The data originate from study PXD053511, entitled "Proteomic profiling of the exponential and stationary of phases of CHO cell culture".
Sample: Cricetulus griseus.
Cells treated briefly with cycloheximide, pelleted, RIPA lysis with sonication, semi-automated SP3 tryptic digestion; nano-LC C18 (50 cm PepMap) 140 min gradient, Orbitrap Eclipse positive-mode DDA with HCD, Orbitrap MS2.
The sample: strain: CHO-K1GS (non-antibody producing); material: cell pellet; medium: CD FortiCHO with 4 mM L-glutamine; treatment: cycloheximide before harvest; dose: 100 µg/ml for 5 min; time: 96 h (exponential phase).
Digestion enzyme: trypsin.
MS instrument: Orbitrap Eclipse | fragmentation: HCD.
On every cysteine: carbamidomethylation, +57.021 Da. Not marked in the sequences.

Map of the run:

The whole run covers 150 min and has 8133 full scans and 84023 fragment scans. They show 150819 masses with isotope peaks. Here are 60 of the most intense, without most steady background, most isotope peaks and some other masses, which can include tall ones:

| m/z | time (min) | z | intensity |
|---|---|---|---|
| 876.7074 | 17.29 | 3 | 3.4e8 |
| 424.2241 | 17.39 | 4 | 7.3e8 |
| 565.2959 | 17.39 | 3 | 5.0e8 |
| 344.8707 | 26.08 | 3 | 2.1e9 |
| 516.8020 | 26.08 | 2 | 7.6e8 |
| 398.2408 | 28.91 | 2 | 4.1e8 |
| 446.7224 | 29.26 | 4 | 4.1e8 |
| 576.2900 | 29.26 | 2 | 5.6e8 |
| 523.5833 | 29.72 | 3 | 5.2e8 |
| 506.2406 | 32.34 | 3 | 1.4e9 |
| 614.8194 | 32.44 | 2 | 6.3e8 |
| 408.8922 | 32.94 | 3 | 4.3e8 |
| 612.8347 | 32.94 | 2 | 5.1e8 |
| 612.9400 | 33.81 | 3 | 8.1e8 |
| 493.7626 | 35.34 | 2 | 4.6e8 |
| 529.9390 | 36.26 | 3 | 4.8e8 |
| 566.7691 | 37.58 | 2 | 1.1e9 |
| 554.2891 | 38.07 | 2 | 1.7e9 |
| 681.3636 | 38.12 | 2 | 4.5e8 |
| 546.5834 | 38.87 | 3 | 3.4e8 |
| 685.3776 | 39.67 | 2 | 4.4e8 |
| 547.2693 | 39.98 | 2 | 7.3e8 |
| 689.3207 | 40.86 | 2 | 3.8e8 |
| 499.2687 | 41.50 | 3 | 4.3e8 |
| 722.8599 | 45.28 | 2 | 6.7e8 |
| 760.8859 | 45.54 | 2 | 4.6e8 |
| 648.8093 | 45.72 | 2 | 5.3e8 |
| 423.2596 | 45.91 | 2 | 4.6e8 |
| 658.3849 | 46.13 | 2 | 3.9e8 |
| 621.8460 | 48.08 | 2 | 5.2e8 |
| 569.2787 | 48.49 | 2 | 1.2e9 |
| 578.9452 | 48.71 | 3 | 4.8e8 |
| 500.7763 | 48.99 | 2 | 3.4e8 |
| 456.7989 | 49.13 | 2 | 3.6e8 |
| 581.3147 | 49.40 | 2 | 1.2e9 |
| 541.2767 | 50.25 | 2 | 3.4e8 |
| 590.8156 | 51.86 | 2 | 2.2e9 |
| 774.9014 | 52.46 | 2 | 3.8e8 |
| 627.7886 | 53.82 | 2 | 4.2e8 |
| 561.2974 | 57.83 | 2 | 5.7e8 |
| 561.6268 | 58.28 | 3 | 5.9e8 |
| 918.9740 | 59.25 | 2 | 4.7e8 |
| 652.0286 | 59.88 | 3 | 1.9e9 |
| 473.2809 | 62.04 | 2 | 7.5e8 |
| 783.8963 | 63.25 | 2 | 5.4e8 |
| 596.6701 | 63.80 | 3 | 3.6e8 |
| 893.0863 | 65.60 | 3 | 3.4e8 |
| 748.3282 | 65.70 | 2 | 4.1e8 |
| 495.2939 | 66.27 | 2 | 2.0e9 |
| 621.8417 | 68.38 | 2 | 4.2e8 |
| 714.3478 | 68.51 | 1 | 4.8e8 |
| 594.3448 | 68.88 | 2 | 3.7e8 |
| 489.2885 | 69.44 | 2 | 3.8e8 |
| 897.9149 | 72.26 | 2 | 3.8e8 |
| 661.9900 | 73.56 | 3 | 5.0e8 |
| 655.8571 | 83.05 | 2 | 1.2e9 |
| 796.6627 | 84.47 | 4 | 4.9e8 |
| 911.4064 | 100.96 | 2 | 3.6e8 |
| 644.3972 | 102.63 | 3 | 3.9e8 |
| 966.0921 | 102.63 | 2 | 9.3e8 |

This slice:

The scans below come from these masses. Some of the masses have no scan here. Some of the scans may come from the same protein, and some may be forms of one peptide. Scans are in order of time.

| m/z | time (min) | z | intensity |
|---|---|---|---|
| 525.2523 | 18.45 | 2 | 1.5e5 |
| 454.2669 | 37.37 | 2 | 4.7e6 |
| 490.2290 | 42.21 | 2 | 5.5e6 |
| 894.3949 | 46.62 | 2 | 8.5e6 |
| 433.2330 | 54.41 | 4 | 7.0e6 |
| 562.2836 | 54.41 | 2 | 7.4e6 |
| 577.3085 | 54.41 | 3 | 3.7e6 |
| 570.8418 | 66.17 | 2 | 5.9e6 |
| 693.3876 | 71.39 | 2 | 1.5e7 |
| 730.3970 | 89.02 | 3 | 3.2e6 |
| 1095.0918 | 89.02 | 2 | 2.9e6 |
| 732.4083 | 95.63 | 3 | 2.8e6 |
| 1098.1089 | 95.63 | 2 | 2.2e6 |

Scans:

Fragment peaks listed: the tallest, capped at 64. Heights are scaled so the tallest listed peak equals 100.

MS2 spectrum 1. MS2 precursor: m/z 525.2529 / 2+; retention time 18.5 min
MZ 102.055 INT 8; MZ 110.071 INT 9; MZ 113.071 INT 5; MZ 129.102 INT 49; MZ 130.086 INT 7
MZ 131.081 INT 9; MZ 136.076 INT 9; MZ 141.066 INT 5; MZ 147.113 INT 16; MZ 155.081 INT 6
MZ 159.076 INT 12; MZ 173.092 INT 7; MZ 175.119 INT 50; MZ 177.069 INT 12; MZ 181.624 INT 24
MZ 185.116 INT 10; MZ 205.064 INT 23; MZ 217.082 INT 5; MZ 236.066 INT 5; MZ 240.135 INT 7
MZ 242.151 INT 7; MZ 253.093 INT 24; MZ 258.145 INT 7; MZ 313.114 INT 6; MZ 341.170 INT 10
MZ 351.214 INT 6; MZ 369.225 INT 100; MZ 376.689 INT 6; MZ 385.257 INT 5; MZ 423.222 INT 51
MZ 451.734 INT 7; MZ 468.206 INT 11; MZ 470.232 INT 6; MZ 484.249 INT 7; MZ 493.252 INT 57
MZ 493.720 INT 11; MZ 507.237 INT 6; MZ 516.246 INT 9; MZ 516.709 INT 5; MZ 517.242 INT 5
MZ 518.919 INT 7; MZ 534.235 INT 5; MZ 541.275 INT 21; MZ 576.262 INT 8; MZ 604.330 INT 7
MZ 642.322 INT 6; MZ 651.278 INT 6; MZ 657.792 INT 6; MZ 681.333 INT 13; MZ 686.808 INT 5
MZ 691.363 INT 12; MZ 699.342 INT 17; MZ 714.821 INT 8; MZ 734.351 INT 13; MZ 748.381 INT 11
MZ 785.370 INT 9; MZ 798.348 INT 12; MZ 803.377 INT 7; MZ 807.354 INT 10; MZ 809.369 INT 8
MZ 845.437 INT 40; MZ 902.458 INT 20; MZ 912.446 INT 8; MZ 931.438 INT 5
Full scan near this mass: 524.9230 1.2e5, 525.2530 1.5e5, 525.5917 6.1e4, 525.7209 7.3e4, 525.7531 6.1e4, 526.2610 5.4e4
Interpretation: M[+15.9949]GPGSSELQK - 0.99
Identified fragments: 147.113 y1 +K, 604.330 y5, 691.363 y6 +S, 748.381 y7 +G, 845.437 y8 +P, 423.222 y8(2+), 902.458 y9 +G, 451.734 y9(2+), 205.064 b2 +M[+15.9949]G, 129.102 y1-18, 130.086 y1-17, 258.145 y2-17, 141.066 b2-64, 177.069 a2, 493.252 precursor-64(2+), 516.246 precursor-18(2+), 102.055 immonium E

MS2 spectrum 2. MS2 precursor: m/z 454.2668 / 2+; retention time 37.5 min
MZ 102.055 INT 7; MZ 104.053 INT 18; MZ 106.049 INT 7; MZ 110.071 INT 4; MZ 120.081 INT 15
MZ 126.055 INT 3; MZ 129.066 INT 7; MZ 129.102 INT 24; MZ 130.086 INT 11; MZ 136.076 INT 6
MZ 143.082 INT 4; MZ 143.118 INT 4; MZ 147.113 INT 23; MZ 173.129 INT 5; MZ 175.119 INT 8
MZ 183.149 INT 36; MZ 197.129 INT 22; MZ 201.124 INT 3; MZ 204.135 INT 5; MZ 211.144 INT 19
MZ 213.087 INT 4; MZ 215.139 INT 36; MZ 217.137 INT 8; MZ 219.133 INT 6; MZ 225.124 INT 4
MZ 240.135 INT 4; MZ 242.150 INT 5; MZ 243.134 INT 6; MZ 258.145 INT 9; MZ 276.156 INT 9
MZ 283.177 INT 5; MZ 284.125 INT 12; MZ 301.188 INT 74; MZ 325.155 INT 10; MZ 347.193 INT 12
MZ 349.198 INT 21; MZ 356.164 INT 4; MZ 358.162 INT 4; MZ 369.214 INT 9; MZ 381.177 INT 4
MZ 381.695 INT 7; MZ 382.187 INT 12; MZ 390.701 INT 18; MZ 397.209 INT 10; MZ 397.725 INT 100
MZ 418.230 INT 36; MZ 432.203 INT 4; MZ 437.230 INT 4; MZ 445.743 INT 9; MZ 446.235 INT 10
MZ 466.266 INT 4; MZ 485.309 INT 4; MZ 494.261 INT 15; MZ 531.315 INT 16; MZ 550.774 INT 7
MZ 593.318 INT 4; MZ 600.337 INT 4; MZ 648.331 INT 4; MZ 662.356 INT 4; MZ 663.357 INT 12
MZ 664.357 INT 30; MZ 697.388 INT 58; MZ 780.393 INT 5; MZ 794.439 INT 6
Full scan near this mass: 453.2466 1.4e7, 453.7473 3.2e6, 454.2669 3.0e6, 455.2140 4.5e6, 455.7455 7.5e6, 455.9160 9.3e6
Interpretation: LPPDAIPGK - 0.99
Identified fragments: 147.113 y1 +K, 204.135 y2 +G, 301.188 y3 +P, 485.309 y5 +AI, 600.337 y6 +D, 697.388 y7 +P, 349.198 y7(2+), 794.439 y8 +P, 397.725 y8(2+), 211.144 b2 +LP, 494.261 b5 +PDA, 129.102 y1-18, 130.086 y1-17, 283.177 y3-18, 183.149 a2, 466.266 a5, 213.087 int. PD, 284.125 int. PDA, 381.177 int. PPDA, 397.209 int. PDAI
Further peaks fit a co-eluting peptide: EIMIAAEK/2 at m/z 452.75, with 243.134 b2, 276.156 y2, 347.193 y3, 418.230 y4, 531.315 y5, 662.356 y6

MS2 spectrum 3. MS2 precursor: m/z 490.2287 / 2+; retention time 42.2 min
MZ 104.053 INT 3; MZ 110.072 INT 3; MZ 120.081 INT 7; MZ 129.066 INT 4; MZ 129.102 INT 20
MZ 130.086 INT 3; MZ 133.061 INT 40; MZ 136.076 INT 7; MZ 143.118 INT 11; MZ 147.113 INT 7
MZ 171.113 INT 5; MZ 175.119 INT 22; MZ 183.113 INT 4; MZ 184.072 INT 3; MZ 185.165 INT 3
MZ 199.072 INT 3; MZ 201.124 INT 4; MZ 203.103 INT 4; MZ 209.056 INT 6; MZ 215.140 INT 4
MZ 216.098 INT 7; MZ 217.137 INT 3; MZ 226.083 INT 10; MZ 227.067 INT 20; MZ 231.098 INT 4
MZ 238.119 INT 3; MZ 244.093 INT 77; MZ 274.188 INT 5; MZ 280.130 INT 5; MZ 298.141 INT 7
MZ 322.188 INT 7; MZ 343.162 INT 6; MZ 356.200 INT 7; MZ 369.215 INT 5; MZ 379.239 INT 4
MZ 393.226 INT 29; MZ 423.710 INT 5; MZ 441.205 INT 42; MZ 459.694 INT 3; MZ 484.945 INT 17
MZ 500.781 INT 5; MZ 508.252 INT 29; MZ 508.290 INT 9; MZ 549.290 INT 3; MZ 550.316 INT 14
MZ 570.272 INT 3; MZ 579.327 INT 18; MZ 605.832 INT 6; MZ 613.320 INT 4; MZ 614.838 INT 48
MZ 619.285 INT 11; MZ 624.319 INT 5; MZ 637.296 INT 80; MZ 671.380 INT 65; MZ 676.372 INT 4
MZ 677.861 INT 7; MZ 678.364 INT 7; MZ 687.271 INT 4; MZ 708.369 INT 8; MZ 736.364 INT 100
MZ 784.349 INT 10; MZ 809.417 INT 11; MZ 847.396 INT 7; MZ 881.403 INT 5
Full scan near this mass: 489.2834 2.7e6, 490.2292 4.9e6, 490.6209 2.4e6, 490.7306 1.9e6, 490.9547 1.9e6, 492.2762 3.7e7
Interpretation: DQVEDAFR - 0.99
Identified fragments: 175.119 y1 +R, 322.188 y2 +F, 393.226 y3 +A, 508.252 y4 +D, 637.296 y5 +E, 736.364 y6 +V, 244.093 b2 +DQ, 343.162 b3 +V, 619.285 y5-18, 847.396 y7-17, 423.710 y7-18(2+), 226.083 b2-18, 227.067 b2-17, 216.098 a2, 120.081 immonium F
Further peaks fit a co-eluting peptide: GLTEAGLYR/2 at m/z 490.27, with 171.113 b2, 508.290 y4, 579.327 y5, 708.369 y6, 809.417 y7

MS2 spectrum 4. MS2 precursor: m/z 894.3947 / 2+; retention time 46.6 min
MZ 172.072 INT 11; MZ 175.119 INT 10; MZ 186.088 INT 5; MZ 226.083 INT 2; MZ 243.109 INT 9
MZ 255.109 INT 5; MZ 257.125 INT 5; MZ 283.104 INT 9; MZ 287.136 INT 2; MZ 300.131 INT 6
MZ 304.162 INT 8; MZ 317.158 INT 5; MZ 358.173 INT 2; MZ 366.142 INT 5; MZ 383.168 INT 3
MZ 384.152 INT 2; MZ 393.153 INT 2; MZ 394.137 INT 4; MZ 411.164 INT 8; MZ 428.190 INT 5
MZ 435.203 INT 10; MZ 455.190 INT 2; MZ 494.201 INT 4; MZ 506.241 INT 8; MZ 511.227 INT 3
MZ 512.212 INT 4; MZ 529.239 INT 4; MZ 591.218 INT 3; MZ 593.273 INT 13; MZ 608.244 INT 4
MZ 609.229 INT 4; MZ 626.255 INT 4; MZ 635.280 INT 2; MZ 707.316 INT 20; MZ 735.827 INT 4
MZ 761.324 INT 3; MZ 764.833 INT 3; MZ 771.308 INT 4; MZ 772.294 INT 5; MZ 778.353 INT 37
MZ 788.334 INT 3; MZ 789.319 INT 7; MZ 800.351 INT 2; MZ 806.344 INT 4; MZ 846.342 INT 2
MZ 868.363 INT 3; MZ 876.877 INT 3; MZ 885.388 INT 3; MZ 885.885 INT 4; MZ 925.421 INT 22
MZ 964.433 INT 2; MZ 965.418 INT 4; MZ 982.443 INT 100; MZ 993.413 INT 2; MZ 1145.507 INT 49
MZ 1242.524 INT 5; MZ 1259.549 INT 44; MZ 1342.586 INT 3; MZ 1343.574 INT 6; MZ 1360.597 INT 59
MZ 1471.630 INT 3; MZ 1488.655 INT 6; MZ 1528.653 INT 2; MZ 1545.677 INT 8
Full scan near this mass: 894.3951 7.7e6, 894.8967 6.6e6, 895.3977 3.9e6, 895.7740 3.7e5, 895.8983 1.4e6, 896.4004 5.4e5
Interpretation: GNAGQTNYGFANSAMER - 0.99
Identified fragments: 175.119 y1 +R, 304.162 y2 +E, 435.203 y3 +M, 506.241 y4 +A, 593.273 y5 +S, 707.316 y6 +N, 778.353 y7 +A, 925.421 y8 +F, 982.443 y9 +G, 1145.507 y10 +Y, 1259.549 y11 +N, 1360.597 y12 +T, 1488.655 y13 +Q, 1545.677 y14 +G, 172.072 b2 +GN, 243.109 b3 +A, 300.131 b4 +G, 428.190 b5 +Q, 529.239 b6 +T, 806.344 b8 +NY, 287.136 y2-17, 761.324 y7-17, 964.433 y9-18, 965.418 y9-17, 1242.524 y11-17, 1342.586 y12-18, 1343.574 y12-17, 1471.630 y13-17, 735.827 y13-18(2+), 1528.653 y14-17, 764.833 y14-17(2+), 800.351 y15-17(2+), 226.083 b3-17, 283.104 b4-17, 411.164 b5-17, 511.227 b6-18, 512.212 b6-17, 626.255 b7-17, 788.334 b8-18, 789.319 b8-17, 846.342 b9-17, 993.413 b10-17, 885.388 precursor-18(2+), 885.885 precursor-17(2+), 186.088 int. NA, 257.125 int. AGQ, 358.173 int. AGQT

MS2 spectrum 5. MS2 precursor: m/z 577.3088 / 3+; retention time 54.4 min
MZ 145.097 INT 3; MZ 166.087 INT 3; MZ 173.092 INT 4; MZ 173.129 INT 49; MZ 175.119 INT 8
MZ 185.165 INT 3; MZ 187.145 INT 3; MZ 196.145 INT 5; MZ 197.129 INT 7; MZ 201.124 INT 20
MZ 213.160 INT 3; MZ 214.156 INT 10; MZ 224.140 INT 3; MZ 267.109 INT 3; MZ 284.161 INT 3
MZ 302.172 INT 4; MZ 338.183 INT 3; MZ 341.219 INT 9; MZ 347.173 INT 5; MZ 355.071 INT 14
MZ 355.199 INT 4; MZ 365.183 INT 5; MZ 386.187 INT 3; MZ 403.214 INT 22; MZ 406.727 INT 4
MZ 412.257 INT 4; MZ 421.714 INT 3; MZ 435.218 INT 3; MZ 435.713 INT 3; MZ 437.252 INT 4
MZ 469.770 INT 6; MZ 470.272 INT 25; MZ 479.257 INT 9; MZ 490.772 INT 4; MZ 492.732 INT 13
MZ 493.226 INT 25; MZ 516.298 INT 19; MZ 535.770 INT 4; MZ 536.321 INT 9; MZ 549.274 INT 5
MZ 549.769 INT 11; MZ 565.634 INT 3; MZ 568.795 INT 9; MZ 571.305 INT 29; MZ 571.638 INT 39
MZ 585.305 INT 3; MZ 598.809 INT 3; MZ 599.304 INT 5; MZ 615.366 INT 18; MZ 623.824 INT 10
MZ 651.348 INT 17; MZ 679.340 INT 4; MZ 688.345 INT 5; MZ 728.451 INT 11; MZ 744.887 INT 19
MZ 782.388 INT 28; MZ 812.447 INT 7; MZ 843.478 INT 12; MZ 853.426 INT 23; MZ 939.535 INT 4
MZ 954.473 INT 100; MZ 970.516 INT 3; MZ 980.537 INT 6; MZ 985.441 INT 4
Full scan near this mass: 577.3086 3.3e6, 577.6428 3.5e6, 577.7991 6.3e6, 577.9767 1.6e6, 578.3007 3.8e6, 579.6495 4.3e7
Interpretation: QILEHEHDLVLPMR - 0.99
Identified fragments: 175.119 y1 +R, 403.214 y3 +PM, 516.298 y4 +L, 615.366 y5 +V, 728.451 y6 +L, 843.478 y7 +D, 980.537 y8 +H, 490.772 y8(2+), 623.824 y10(2+) +HE, 688.345 y11(2+) +E, 744.887 y12(2+) +L, 386.187 y3-17, 679.340 y11-18(2+), 224.140 b2-18, 435.218 b7-18(2+), 435.713 b7-17(2+), 985.441 b8-17, 492.732 b8-18(2+), 493.226 b8-17(2+), 549.274 b9-18(2+), 549.769 b9-17(2+), 598.809 b10-18(2+), 599.304 b10-17(2+), 214.156 a2, 571.305 precursor-18(3+), 571.638 precursor-17(3+), 185.165 int. LV-28, 213.160 int. LV, 267.109 int. EH

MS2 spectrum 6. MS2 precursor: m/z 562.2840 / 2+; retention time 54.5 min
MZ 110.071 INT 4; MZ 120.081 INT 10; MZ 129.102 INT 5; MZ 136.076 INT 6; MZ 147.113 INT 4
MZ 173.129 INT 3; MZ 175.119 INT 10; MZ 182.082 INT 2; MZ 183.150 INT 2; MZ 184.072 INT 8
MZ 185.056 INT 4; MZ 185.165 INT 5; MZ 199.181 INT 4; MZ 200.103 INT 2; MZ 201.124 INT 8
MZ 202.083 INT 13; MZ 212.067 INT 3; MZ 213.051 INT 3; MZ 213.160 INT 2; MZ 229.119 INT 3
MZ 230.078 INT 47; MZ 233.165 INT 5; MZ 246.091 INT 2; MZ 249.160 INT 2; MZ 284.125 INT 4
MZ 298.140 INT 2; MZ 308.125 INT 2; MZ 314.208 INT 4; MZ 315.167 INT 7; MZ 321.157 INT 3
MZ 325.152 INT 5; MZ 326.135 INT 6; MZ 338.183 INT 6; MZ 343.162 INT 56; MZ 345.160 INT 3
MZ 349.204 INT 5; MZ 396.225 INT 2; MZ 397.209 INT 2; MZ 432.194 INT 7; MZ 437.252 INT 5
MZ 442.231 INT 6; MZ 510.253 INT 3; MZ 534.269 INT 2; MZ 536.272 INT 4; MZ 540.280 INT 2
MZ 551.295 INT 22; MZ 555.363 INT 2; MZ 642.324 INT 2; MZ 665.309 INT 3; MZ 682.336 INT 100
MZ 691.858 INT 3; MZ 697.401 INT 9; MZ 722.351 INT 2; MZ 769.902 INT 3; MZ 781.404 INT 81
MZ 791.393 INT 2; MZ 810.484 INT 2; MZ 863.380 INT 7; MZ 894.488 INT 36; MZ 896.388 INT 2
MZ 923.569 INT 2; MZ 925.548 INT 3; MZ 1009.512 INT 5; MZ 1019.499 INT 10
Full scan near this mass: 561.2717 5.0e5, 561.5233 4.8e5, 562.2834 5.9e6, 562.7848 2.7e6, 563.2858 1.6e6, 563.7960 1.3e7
Interpretation: NDLVMNVYR - 0.99
Identified fragments: 175.119 y1 +R, 338.183 y2 +Y, 437.252 y3 +V, 551.295 y4 +N, 682.336 y5 +M, 781.404 y6 +V, 894.488 y7 +L, 1009.512 y8 +D, 230.078 b2 +ND, 343.162 b3 +L, 442.231 b4 +V, 321.157 y2-17, 534.269 y4-17, 665.309 y5-17, 212.067 b2-18, 213.051 b2-17, 325.152 b3-18, 326.135 b3-17, 202.083 a2, 315.167 a3, 185.165 int. LV-28, 201.124 int. DL-28, 213.160 int. LV, 229.119 int. DL, 246.091 int. MN, 345.160 int. VMN, 136.076 immonium Y

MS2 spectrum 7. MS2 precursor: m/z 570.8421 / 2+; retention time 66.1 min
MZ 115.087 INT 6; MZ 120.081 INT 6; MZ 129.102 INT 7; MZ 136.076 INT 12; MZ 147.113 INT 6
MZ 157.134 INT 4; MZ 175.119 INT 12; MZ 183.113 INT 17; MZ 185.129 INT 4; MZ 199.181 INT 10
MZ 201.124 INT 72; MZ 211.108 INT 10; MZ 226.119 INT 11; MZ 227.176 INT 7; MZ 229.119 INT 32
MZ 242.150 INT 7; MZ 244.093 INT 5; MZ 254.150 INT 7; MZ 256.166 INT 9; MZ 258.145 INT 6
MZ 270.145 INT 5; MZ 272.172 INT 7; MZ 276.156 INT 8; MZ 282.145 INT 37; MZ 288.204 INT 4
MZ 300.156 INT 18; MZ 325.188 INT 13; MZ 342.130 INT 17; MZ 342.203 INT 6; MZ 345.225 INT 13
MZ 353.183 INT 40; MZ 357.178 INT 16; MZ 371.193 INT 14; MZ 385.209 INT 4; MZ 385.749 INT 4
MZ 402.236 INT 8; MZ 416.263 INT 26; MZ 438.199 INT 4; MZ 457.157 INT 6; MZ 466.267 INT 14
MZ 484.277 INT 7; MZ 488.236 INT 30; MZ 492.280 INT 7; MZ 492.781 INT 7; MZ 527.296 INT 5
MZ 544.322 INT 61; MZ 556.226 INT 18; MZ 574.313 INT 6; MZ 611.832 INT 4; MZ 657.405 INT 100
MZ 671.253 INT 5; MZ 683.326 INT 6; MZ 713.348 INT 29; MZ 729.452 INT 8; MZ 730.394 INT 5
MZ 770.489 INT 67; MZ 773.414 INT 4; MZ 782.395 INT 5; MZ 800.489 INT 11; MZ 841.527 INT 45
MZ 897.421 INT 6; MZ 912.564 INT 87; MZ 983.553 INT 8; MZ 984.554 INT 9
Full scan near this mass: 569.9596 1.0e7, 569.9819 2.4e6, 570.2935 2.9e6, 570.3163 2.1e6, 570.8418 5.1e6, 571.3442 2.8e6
Interpretation: EVAALLQAGIR - 0.99
Identified fragments: 175.119 y1 +R, 288.204 y2 +I, 345.225 y3 +G, 416.263 y4 +A, 544.322 y5 +Q, 657.405 y6 +L, 770.489 y7 +L, 385.749 y7(2+), 841.527 y8 +A, 912.564 y9 +A, 229.119 b2 +EV, 300.156 b3 +A, 371.193 b4 +A, 484.277 b5 +L, 527.296 y5-17, 211.108 b2-18, 282.145 b3-18, 353.183 b4-18, 466.267 b5-18, 201.124 a2, 157.134 int. AL-28, 185.129 int. AL, 199.181 int. LL-28, 227.176 int. LL, 242.150 int. LQ, 256.166 int. AAL

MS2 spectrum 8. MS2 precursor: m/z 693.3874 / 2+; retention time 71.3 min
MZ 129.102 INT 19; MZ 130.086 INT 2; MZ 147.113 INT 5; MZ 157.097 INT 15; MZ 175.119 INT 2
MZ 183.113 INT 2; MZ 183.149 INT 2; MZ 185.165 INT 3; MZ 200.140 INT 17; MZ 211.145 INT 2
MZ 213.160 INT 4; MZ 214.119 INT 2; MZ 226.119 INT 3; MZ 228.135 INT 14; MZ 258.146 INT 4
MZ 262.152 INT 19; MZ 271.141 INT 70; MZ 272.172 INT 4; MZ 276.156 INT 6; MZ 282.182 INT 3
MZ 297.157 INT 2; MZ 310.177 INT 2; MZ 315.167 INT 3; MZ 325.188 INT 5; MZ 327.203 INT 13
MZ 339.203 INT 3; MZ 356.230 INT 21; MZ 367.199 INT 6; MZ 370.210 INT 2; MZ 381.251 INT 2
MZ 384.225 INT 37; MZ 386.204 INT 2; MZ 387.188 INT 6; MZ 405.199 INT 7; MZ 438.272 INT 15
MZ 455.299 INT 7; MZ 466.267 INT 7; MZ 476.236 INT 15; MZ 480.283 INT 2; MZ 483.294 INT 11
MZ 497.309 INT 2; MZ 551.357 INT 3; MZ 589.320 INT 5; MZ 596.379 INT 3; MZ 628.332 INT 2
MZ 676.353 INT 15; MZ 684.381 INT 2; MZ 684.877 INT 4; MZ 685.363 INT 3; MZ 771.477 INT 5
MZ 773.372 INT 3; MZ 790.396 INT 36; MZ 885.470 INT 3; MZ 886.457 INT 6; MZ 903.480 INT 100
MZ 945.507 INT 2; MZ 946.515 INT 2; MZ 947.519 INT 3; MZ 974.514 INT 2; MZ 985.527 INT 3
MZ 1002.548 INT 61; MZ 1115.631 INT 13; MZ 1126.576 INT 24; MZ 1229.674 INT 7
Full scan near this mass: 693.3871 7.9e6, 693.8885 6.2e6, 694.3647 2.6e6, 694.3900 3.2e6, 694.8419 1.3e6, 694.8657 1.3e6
Interpretation: GVNLVLNSLAEEK - 0.99
Identified fragments: 147.113 y1 +K, 276.156 y2 +E, 405.199 y3 +E, 476.236 y4 +A, 589.320 y5 +L, 676.353 y6 +S, 790.396 y7 +N, 903.480 y8 +L, 1002.548 y9 +V, 1115.631 y10 +L, 1229.674 y11 +N, 157.097 b2 +GV, 271.141 b3 +N, 384.225 b4 +L, 483.294 b5 +V, 596.379 b6 +L, 130.086 y1-17, 258.146 y2-18, 387.188 y3-18, 773.372 y7-17, 885.470 y8-18, 886.457 y8-17, 985.527 y9-17, 367.199 b4-17, 466.267 b5-17, 129.102 a2, 356.230 a4, 455.299 a5, 684.381 precursor-18(2+), 684.877 precursor-17(2+), 185.165 int. LV-28, 200.140 int. NL-28, 213.160 int. LV, 214.119 int. VN, 228.135 int. NL, 297.157 int. LNS-18, 315.167 int. LNS, 327.203 int. VNL, 386.204 int. NSLA

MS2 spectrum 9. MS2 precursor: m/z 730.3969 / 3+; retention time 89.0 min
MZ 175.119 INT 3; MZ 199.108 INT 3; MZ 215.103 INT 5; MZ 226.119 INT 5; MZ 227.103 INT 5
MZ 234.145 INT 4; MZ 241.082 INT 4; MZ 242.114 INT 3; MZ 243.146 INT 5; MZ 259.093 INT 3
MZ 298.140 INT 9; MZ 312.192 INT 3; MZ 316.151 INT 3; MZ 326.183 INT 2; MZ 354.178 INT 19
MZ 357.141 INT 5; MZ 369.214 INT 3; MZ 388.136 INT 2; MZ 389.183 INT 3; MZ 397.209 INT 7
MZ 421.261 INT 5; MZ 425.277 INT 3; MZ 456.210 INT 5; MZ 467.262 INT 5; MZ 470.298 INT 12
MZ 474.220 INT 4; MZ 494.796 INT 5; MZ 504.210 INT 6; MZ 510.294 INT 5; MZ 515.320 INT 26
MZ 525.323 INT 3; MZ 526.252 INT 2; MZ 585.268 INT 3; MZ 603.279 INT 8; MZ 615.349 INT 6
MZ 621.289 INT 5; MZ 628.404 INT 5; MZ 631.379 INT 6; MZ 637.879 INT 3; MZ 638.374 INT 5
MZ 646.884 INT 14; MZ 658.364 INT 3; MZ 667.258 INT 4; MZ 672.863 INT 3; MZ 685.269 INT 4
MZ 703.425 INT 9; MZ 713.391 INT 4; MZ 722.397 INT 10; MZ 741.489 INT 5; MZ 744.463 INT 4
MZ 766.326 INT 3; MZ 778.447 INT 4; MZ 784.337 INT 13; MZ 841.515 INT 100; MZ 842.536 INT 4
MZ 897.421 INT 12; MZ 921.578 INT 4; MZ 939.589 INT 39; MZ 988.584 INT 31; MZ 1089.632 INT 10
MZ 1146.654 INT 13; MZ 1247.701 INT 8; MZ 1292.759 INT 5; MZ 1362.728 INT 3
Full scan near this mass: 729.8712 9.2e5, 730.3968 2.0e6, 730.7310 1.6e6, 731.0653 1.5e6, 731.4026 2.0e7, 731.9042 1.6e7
Interpretation: EEEPEAVLPGAQPTLIPAISK - 0.99
Identified fragments: 234.145 y2 +SK, 515.320 y5 +PAI, 628.404 y6 +I, 741.489 y7 +L, 842.536 y8 +T, 939.589 y9 +P, 470.298 y9(2+), 1292.759 y13, 646.884 y13(2+), 703.425 y14(2+) +L, 259.093 b2 +EE, 388.136 b3 +E, 685.269 b6 +PEA, 784.337 b7 +V, 897.421 b8 +L, 921.578 y9-18, 525.323 y10-18(2+), 637.879 y13-18(2+), 638.374 y13-17(2+), 241.082 b2-18, 667.258 b6-18, 766.326 b7-18, 226.119 int. PGA, 298.140 int. PEA, 312.192 int. PTL, 354.178 int. PGAQ, 369.214 int. PAIS, 397.209 int. PEAV, 425.277 int. PTLI, 510.294 int. PEAVL

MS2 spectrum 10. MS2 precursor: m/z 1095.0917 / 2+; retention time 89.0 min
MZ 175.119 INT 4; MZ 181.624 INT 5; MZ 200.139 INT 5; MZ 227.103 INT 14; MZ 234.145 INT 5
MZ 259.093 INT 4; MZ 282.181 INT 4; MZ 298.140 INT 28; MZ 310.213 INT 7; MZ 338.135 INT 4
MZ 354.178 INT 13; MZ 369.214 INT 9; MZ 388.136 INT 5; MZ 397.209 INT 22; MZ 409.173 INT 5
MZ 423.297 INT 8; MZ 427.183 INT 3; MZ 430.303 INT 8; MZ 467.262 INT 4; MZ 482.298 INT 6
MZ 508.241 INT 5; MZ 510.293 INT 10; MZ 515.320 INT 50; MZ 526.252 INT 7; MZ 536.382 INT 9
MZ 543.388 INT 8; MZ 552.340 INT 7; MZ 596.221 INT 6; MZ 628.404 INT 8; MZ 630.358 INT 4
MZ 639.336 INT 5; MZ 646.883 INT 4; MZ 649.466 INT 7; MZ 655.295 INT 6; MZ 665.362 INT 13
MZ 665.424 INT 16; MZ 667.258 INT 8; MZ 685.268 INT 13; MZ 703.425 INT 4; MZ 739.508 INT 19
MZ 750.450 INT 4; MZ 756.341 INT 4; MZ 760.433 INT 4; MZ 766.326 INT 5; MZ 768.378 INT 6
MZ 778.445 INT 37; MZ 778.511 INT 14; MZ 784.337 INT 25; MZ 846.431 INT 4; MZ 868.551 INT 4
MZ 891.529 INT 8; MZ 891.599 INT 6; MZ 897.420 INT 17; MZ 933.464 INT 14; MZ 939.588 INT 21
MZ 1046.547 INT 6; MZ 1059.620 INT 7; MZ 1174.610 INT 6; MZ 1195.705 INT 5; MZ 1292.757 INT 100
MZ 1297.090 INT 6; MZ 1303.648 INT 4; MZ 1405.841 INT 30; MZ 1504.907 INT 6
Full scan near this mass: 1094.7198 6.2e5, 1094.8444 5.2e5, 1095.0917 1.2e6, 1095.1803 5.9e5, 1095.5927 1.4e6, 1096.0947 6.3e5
The same neutral mass as scan 9, at another charge and at about the same time. Recurring here: that scan's b8, y2, y5, y6, y9, y13, y13(2+) and y14(2+).
Interpretation: EEEPEAVLPGAQPTLIPAISK - 0.99
Identified fragments: 234.145 y2 +SK, 515.320 y5 +PAI, 628.404 y6 +I, 939.588 y9 +PTL, 1195.705 y12 +GAQ, 1292.757 y13 +P, 646.883 y13(2+), 1405.841 y14 +L, 703.425 y14(2+), 1504.907 y15 +V, 259.093 b2 +EE, 388.136 b3 +E, 685.268 b6 +PEA, 784.337 b7 +V, 897.420 b8 +L, 596.221 b5-18, 667.258 b6-18, 766.326 b7-18, 756.341 a7, 227.103 int. EP, 282.181 int. IPA, 298.140 int. PEA, 310.213 int. VLP, 354.178 int. PGAQ, 369.214 int. PAIS, 397.209 int. PEAV, 427.183 int. EPEA, 510.293 int. PEAVL
Further peaks fit a co-eluting peptide: AKVDEFPLCGHMVSDEYEQLSSEALEAAR/3 at m/z 1094.51, with 175.119 y1, 200.139 b2, 630.358 y6, 846.431 y8, 933.464 y9, 1046.547 y10, 1174.610 y11, 1303.648 y12

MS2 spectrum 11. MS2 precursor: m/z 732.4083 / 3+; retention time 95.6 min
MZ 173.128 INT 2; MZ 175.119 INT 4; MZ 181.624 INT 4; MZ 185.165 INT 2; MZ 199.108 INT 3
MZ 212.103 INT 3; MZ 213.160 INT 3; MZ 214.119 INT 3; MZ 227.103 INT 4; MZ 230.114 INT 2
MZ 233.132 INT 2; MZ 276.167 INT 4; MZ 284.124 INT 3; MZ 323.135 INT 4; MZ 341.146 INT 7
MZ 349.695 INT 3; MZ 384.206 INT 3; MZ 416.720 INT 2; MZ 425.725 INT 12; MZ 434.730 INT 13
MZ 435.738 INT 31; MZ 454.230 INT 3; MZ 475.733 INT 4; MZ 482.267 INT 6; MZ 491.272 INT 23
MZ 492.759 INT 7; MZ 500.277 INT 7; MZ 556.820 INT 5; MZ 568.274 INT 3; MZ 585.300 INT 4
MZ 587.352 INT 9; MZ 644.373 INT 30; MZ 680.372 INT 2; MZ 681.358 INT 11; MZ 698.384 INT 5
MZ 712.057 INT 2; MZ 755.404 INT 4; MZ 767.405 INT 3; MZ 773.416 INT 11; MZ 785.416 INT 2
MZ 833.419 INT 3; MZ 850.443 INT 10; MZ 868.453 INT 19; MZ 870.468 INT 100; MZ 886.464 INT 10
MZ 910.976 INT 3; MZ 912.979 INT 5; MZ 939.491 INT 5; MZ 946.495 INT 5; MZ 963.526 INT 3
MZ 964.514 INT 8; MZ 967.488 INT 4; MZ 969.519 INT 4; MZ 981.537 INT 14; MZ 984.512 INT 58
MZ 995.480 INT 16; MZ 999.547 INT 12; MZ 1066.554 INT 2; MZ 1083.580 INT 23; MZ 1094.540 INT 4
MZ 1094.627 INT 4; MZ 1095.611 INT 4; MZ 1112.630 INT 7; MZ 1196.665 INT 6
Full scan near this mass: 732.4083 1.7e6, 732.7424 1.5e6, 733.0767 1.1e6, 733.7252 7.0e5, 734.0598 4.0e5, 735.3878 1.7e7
Interpretation: QTQLNLSTLLVNPEGPTLTR - 0.99
Identified fragments: 175.119 y1 +R, 276.167 y2 +T, 587.352 y5 +PTL, 644.373 y6 +G, 773.416 y7 +E, 870.468 y8 +P, 435.738 y8(2+), 984.512 y9 +N, 492.759 y9(2+), 1083.580 y10 +V, 1196.665 y11 +L, 230.114 b2 +QT, 585.300 b5 +QLN, 698.384 b6 +L, 785.416 b7 +S, 886.464 b8 +T, 999.547 b9 +L, 1112.630 b10 +L, 755.404 y7-18, 967.488 y9-17, 1066.554 y10-17, 212.103 b2-18, 341.146 b3-17, 454.230 b4-17, 568.274 b5-17, 680.372 b6-18, 681.358 b6-17, 767.405 b7-18, 868.453 b8-18, 981.537 b9-18, 1094.627 b10-18, 1095.611 b10-17, 185.165 int. LV-28, 199.108 int. PT, 213.160 int. LV, 214.119 int. VN, 227.103 int. PE, 284.124 int. PEG

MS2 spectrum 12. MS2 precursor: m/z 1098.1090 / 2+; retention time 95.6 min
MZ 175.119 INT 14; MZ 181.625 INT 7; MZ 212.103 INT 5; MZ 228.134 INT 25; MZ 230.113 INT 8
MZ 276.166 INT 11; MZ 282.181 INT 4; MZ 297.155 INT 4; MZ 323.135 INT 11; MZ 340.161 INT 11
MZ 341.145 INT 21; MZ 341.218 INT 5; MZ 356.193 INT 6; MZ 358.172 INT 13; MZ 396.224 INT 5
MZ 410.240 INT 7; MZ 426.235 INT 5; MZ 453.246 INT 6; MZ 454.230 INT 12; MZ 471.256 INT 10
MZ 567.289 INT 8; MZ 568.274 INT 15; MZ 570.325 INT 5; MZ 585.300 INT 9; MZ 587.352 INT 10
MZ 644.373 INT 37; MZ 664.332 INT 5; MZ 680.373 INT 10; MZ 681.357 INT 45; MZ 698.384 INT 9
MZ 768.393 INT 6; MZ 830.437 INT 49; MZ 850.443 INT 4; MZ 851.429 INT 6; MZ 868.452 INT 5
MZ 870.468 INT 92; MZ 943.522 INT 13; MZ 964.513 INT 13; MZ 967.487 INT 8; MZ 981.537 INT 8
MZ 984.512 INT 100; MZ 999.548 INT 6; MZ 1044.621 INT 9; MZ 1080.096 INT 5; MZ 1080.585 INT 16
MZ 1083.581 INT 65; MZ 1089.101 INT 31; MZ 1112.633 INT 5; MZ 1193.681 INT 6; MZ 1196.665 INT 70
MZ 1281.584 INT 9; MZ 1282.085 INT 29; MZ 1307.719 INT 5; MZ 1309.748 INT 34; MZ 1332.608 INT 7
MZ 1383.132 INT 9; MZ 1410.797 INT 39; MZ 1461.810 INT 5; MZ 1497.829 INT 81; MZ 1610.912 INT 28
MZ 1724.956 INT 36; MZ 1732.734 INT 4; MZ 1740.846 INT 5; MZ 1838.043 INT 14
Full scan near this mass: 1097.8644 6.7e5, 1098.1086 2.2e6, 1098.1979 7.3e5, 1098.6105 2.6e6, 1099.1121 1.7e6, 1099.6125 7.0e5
The same neutral mass as scan 11, at another charge and at about the same time. The peaks in common include that scan's y1, y2, y5, y6, y8, y9, y10 and y11.
Interpretation: QTQLNLSTLLVNPEGPTLTR - 0.99
Identified fragments: 175.119 y1 +R, 276.166 y2 +T, 587.352 y5 +PTL, 644.373 y6 +G, 870.468 y8 +PE, 984.512 y9 +N, 1083.581 y10 +V, 1196.665 y11 +L, 1309.748 y12 +L, 1410.797 y13 +T, 1497.829 y14 +S, 1610.912 y15 +L, 1724.956 y16 +N, 1838.043 y17 +L, 230.113 b2 +QT, 358.172 b3 +Q, 471.256 b4 +L, 585.300 b5 +N, 698.384 b6 +L, 999.548 b9 +STL, 1112.633 b10 +L, 570.325 y5-17, 967.487 y9-17, 212.103 b2-18, 340.161 b3-18, 341.145 b3-17, 453.246 b4-18, 454.230 b4-17, 567.289 b5-18, 568.274 b5-17, 680.373 b6-18, 681.357 b6-17, 768.393 b7-17, 868.452 b8-18, 981.537 b9-18, 1193.681 b11-18, 1089.101 precursor-18(2+), 228.134 int. LN, 341.218 int. LNL, 356.193 int. QLN

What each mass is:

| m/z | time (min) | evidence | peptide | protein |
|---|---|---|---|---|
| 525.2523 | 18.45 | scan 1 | M[+15.9949]GPGSSELQK | Fasn |
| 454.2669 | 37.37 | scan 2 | LPPDAIPGK | Fasn |
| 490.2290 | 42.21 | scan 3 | DQVEDAFR | Fasn |
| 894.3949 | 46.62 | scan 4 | GNAGQTNYGFANSAMER | Fasn |
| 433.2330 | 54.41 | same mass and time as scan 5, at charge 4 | QILEHEHDLVLPMR | Fasn |
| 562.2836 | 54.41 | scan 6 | NDLVMNVYR | Fasn |
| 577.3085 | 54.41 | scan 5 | QILEHEHDLVLPMR | Fasn |
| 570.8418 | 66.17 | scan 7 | EVAALLQAGIR | Fasn |
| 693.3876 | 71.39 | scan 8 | GVNLVLNSLAEEK | Fasn |
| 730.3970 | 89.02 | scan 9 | EEEPEAVLPGAQPTLIPAISK | Fasn |
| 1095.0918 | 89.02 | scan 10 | EEEPEAVLPGAQPTLIPAISK | Fasn |
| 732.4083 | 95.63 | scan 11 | QTQLNLSTLLVNPEGPTLTR | Fasn |
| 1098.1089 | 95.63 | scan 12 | QTQLNLSTLLVNPEGPTLTR | Fasn |

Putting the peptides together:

- Scans 1, 2, 3, 4, 5, 6, 7, 8, 9, 10, 11 and 12: 10 peptides of Fatty acid synthase (Fasn, G3GXD7). These scans cover residues 1478-1487, 1491-1499, 1575-1583, 1732-1744, 1801-1811, 1826-1833, 1850-1870, 2019-2035, 2157-2170 and 2206-2225 of its 2503 residues.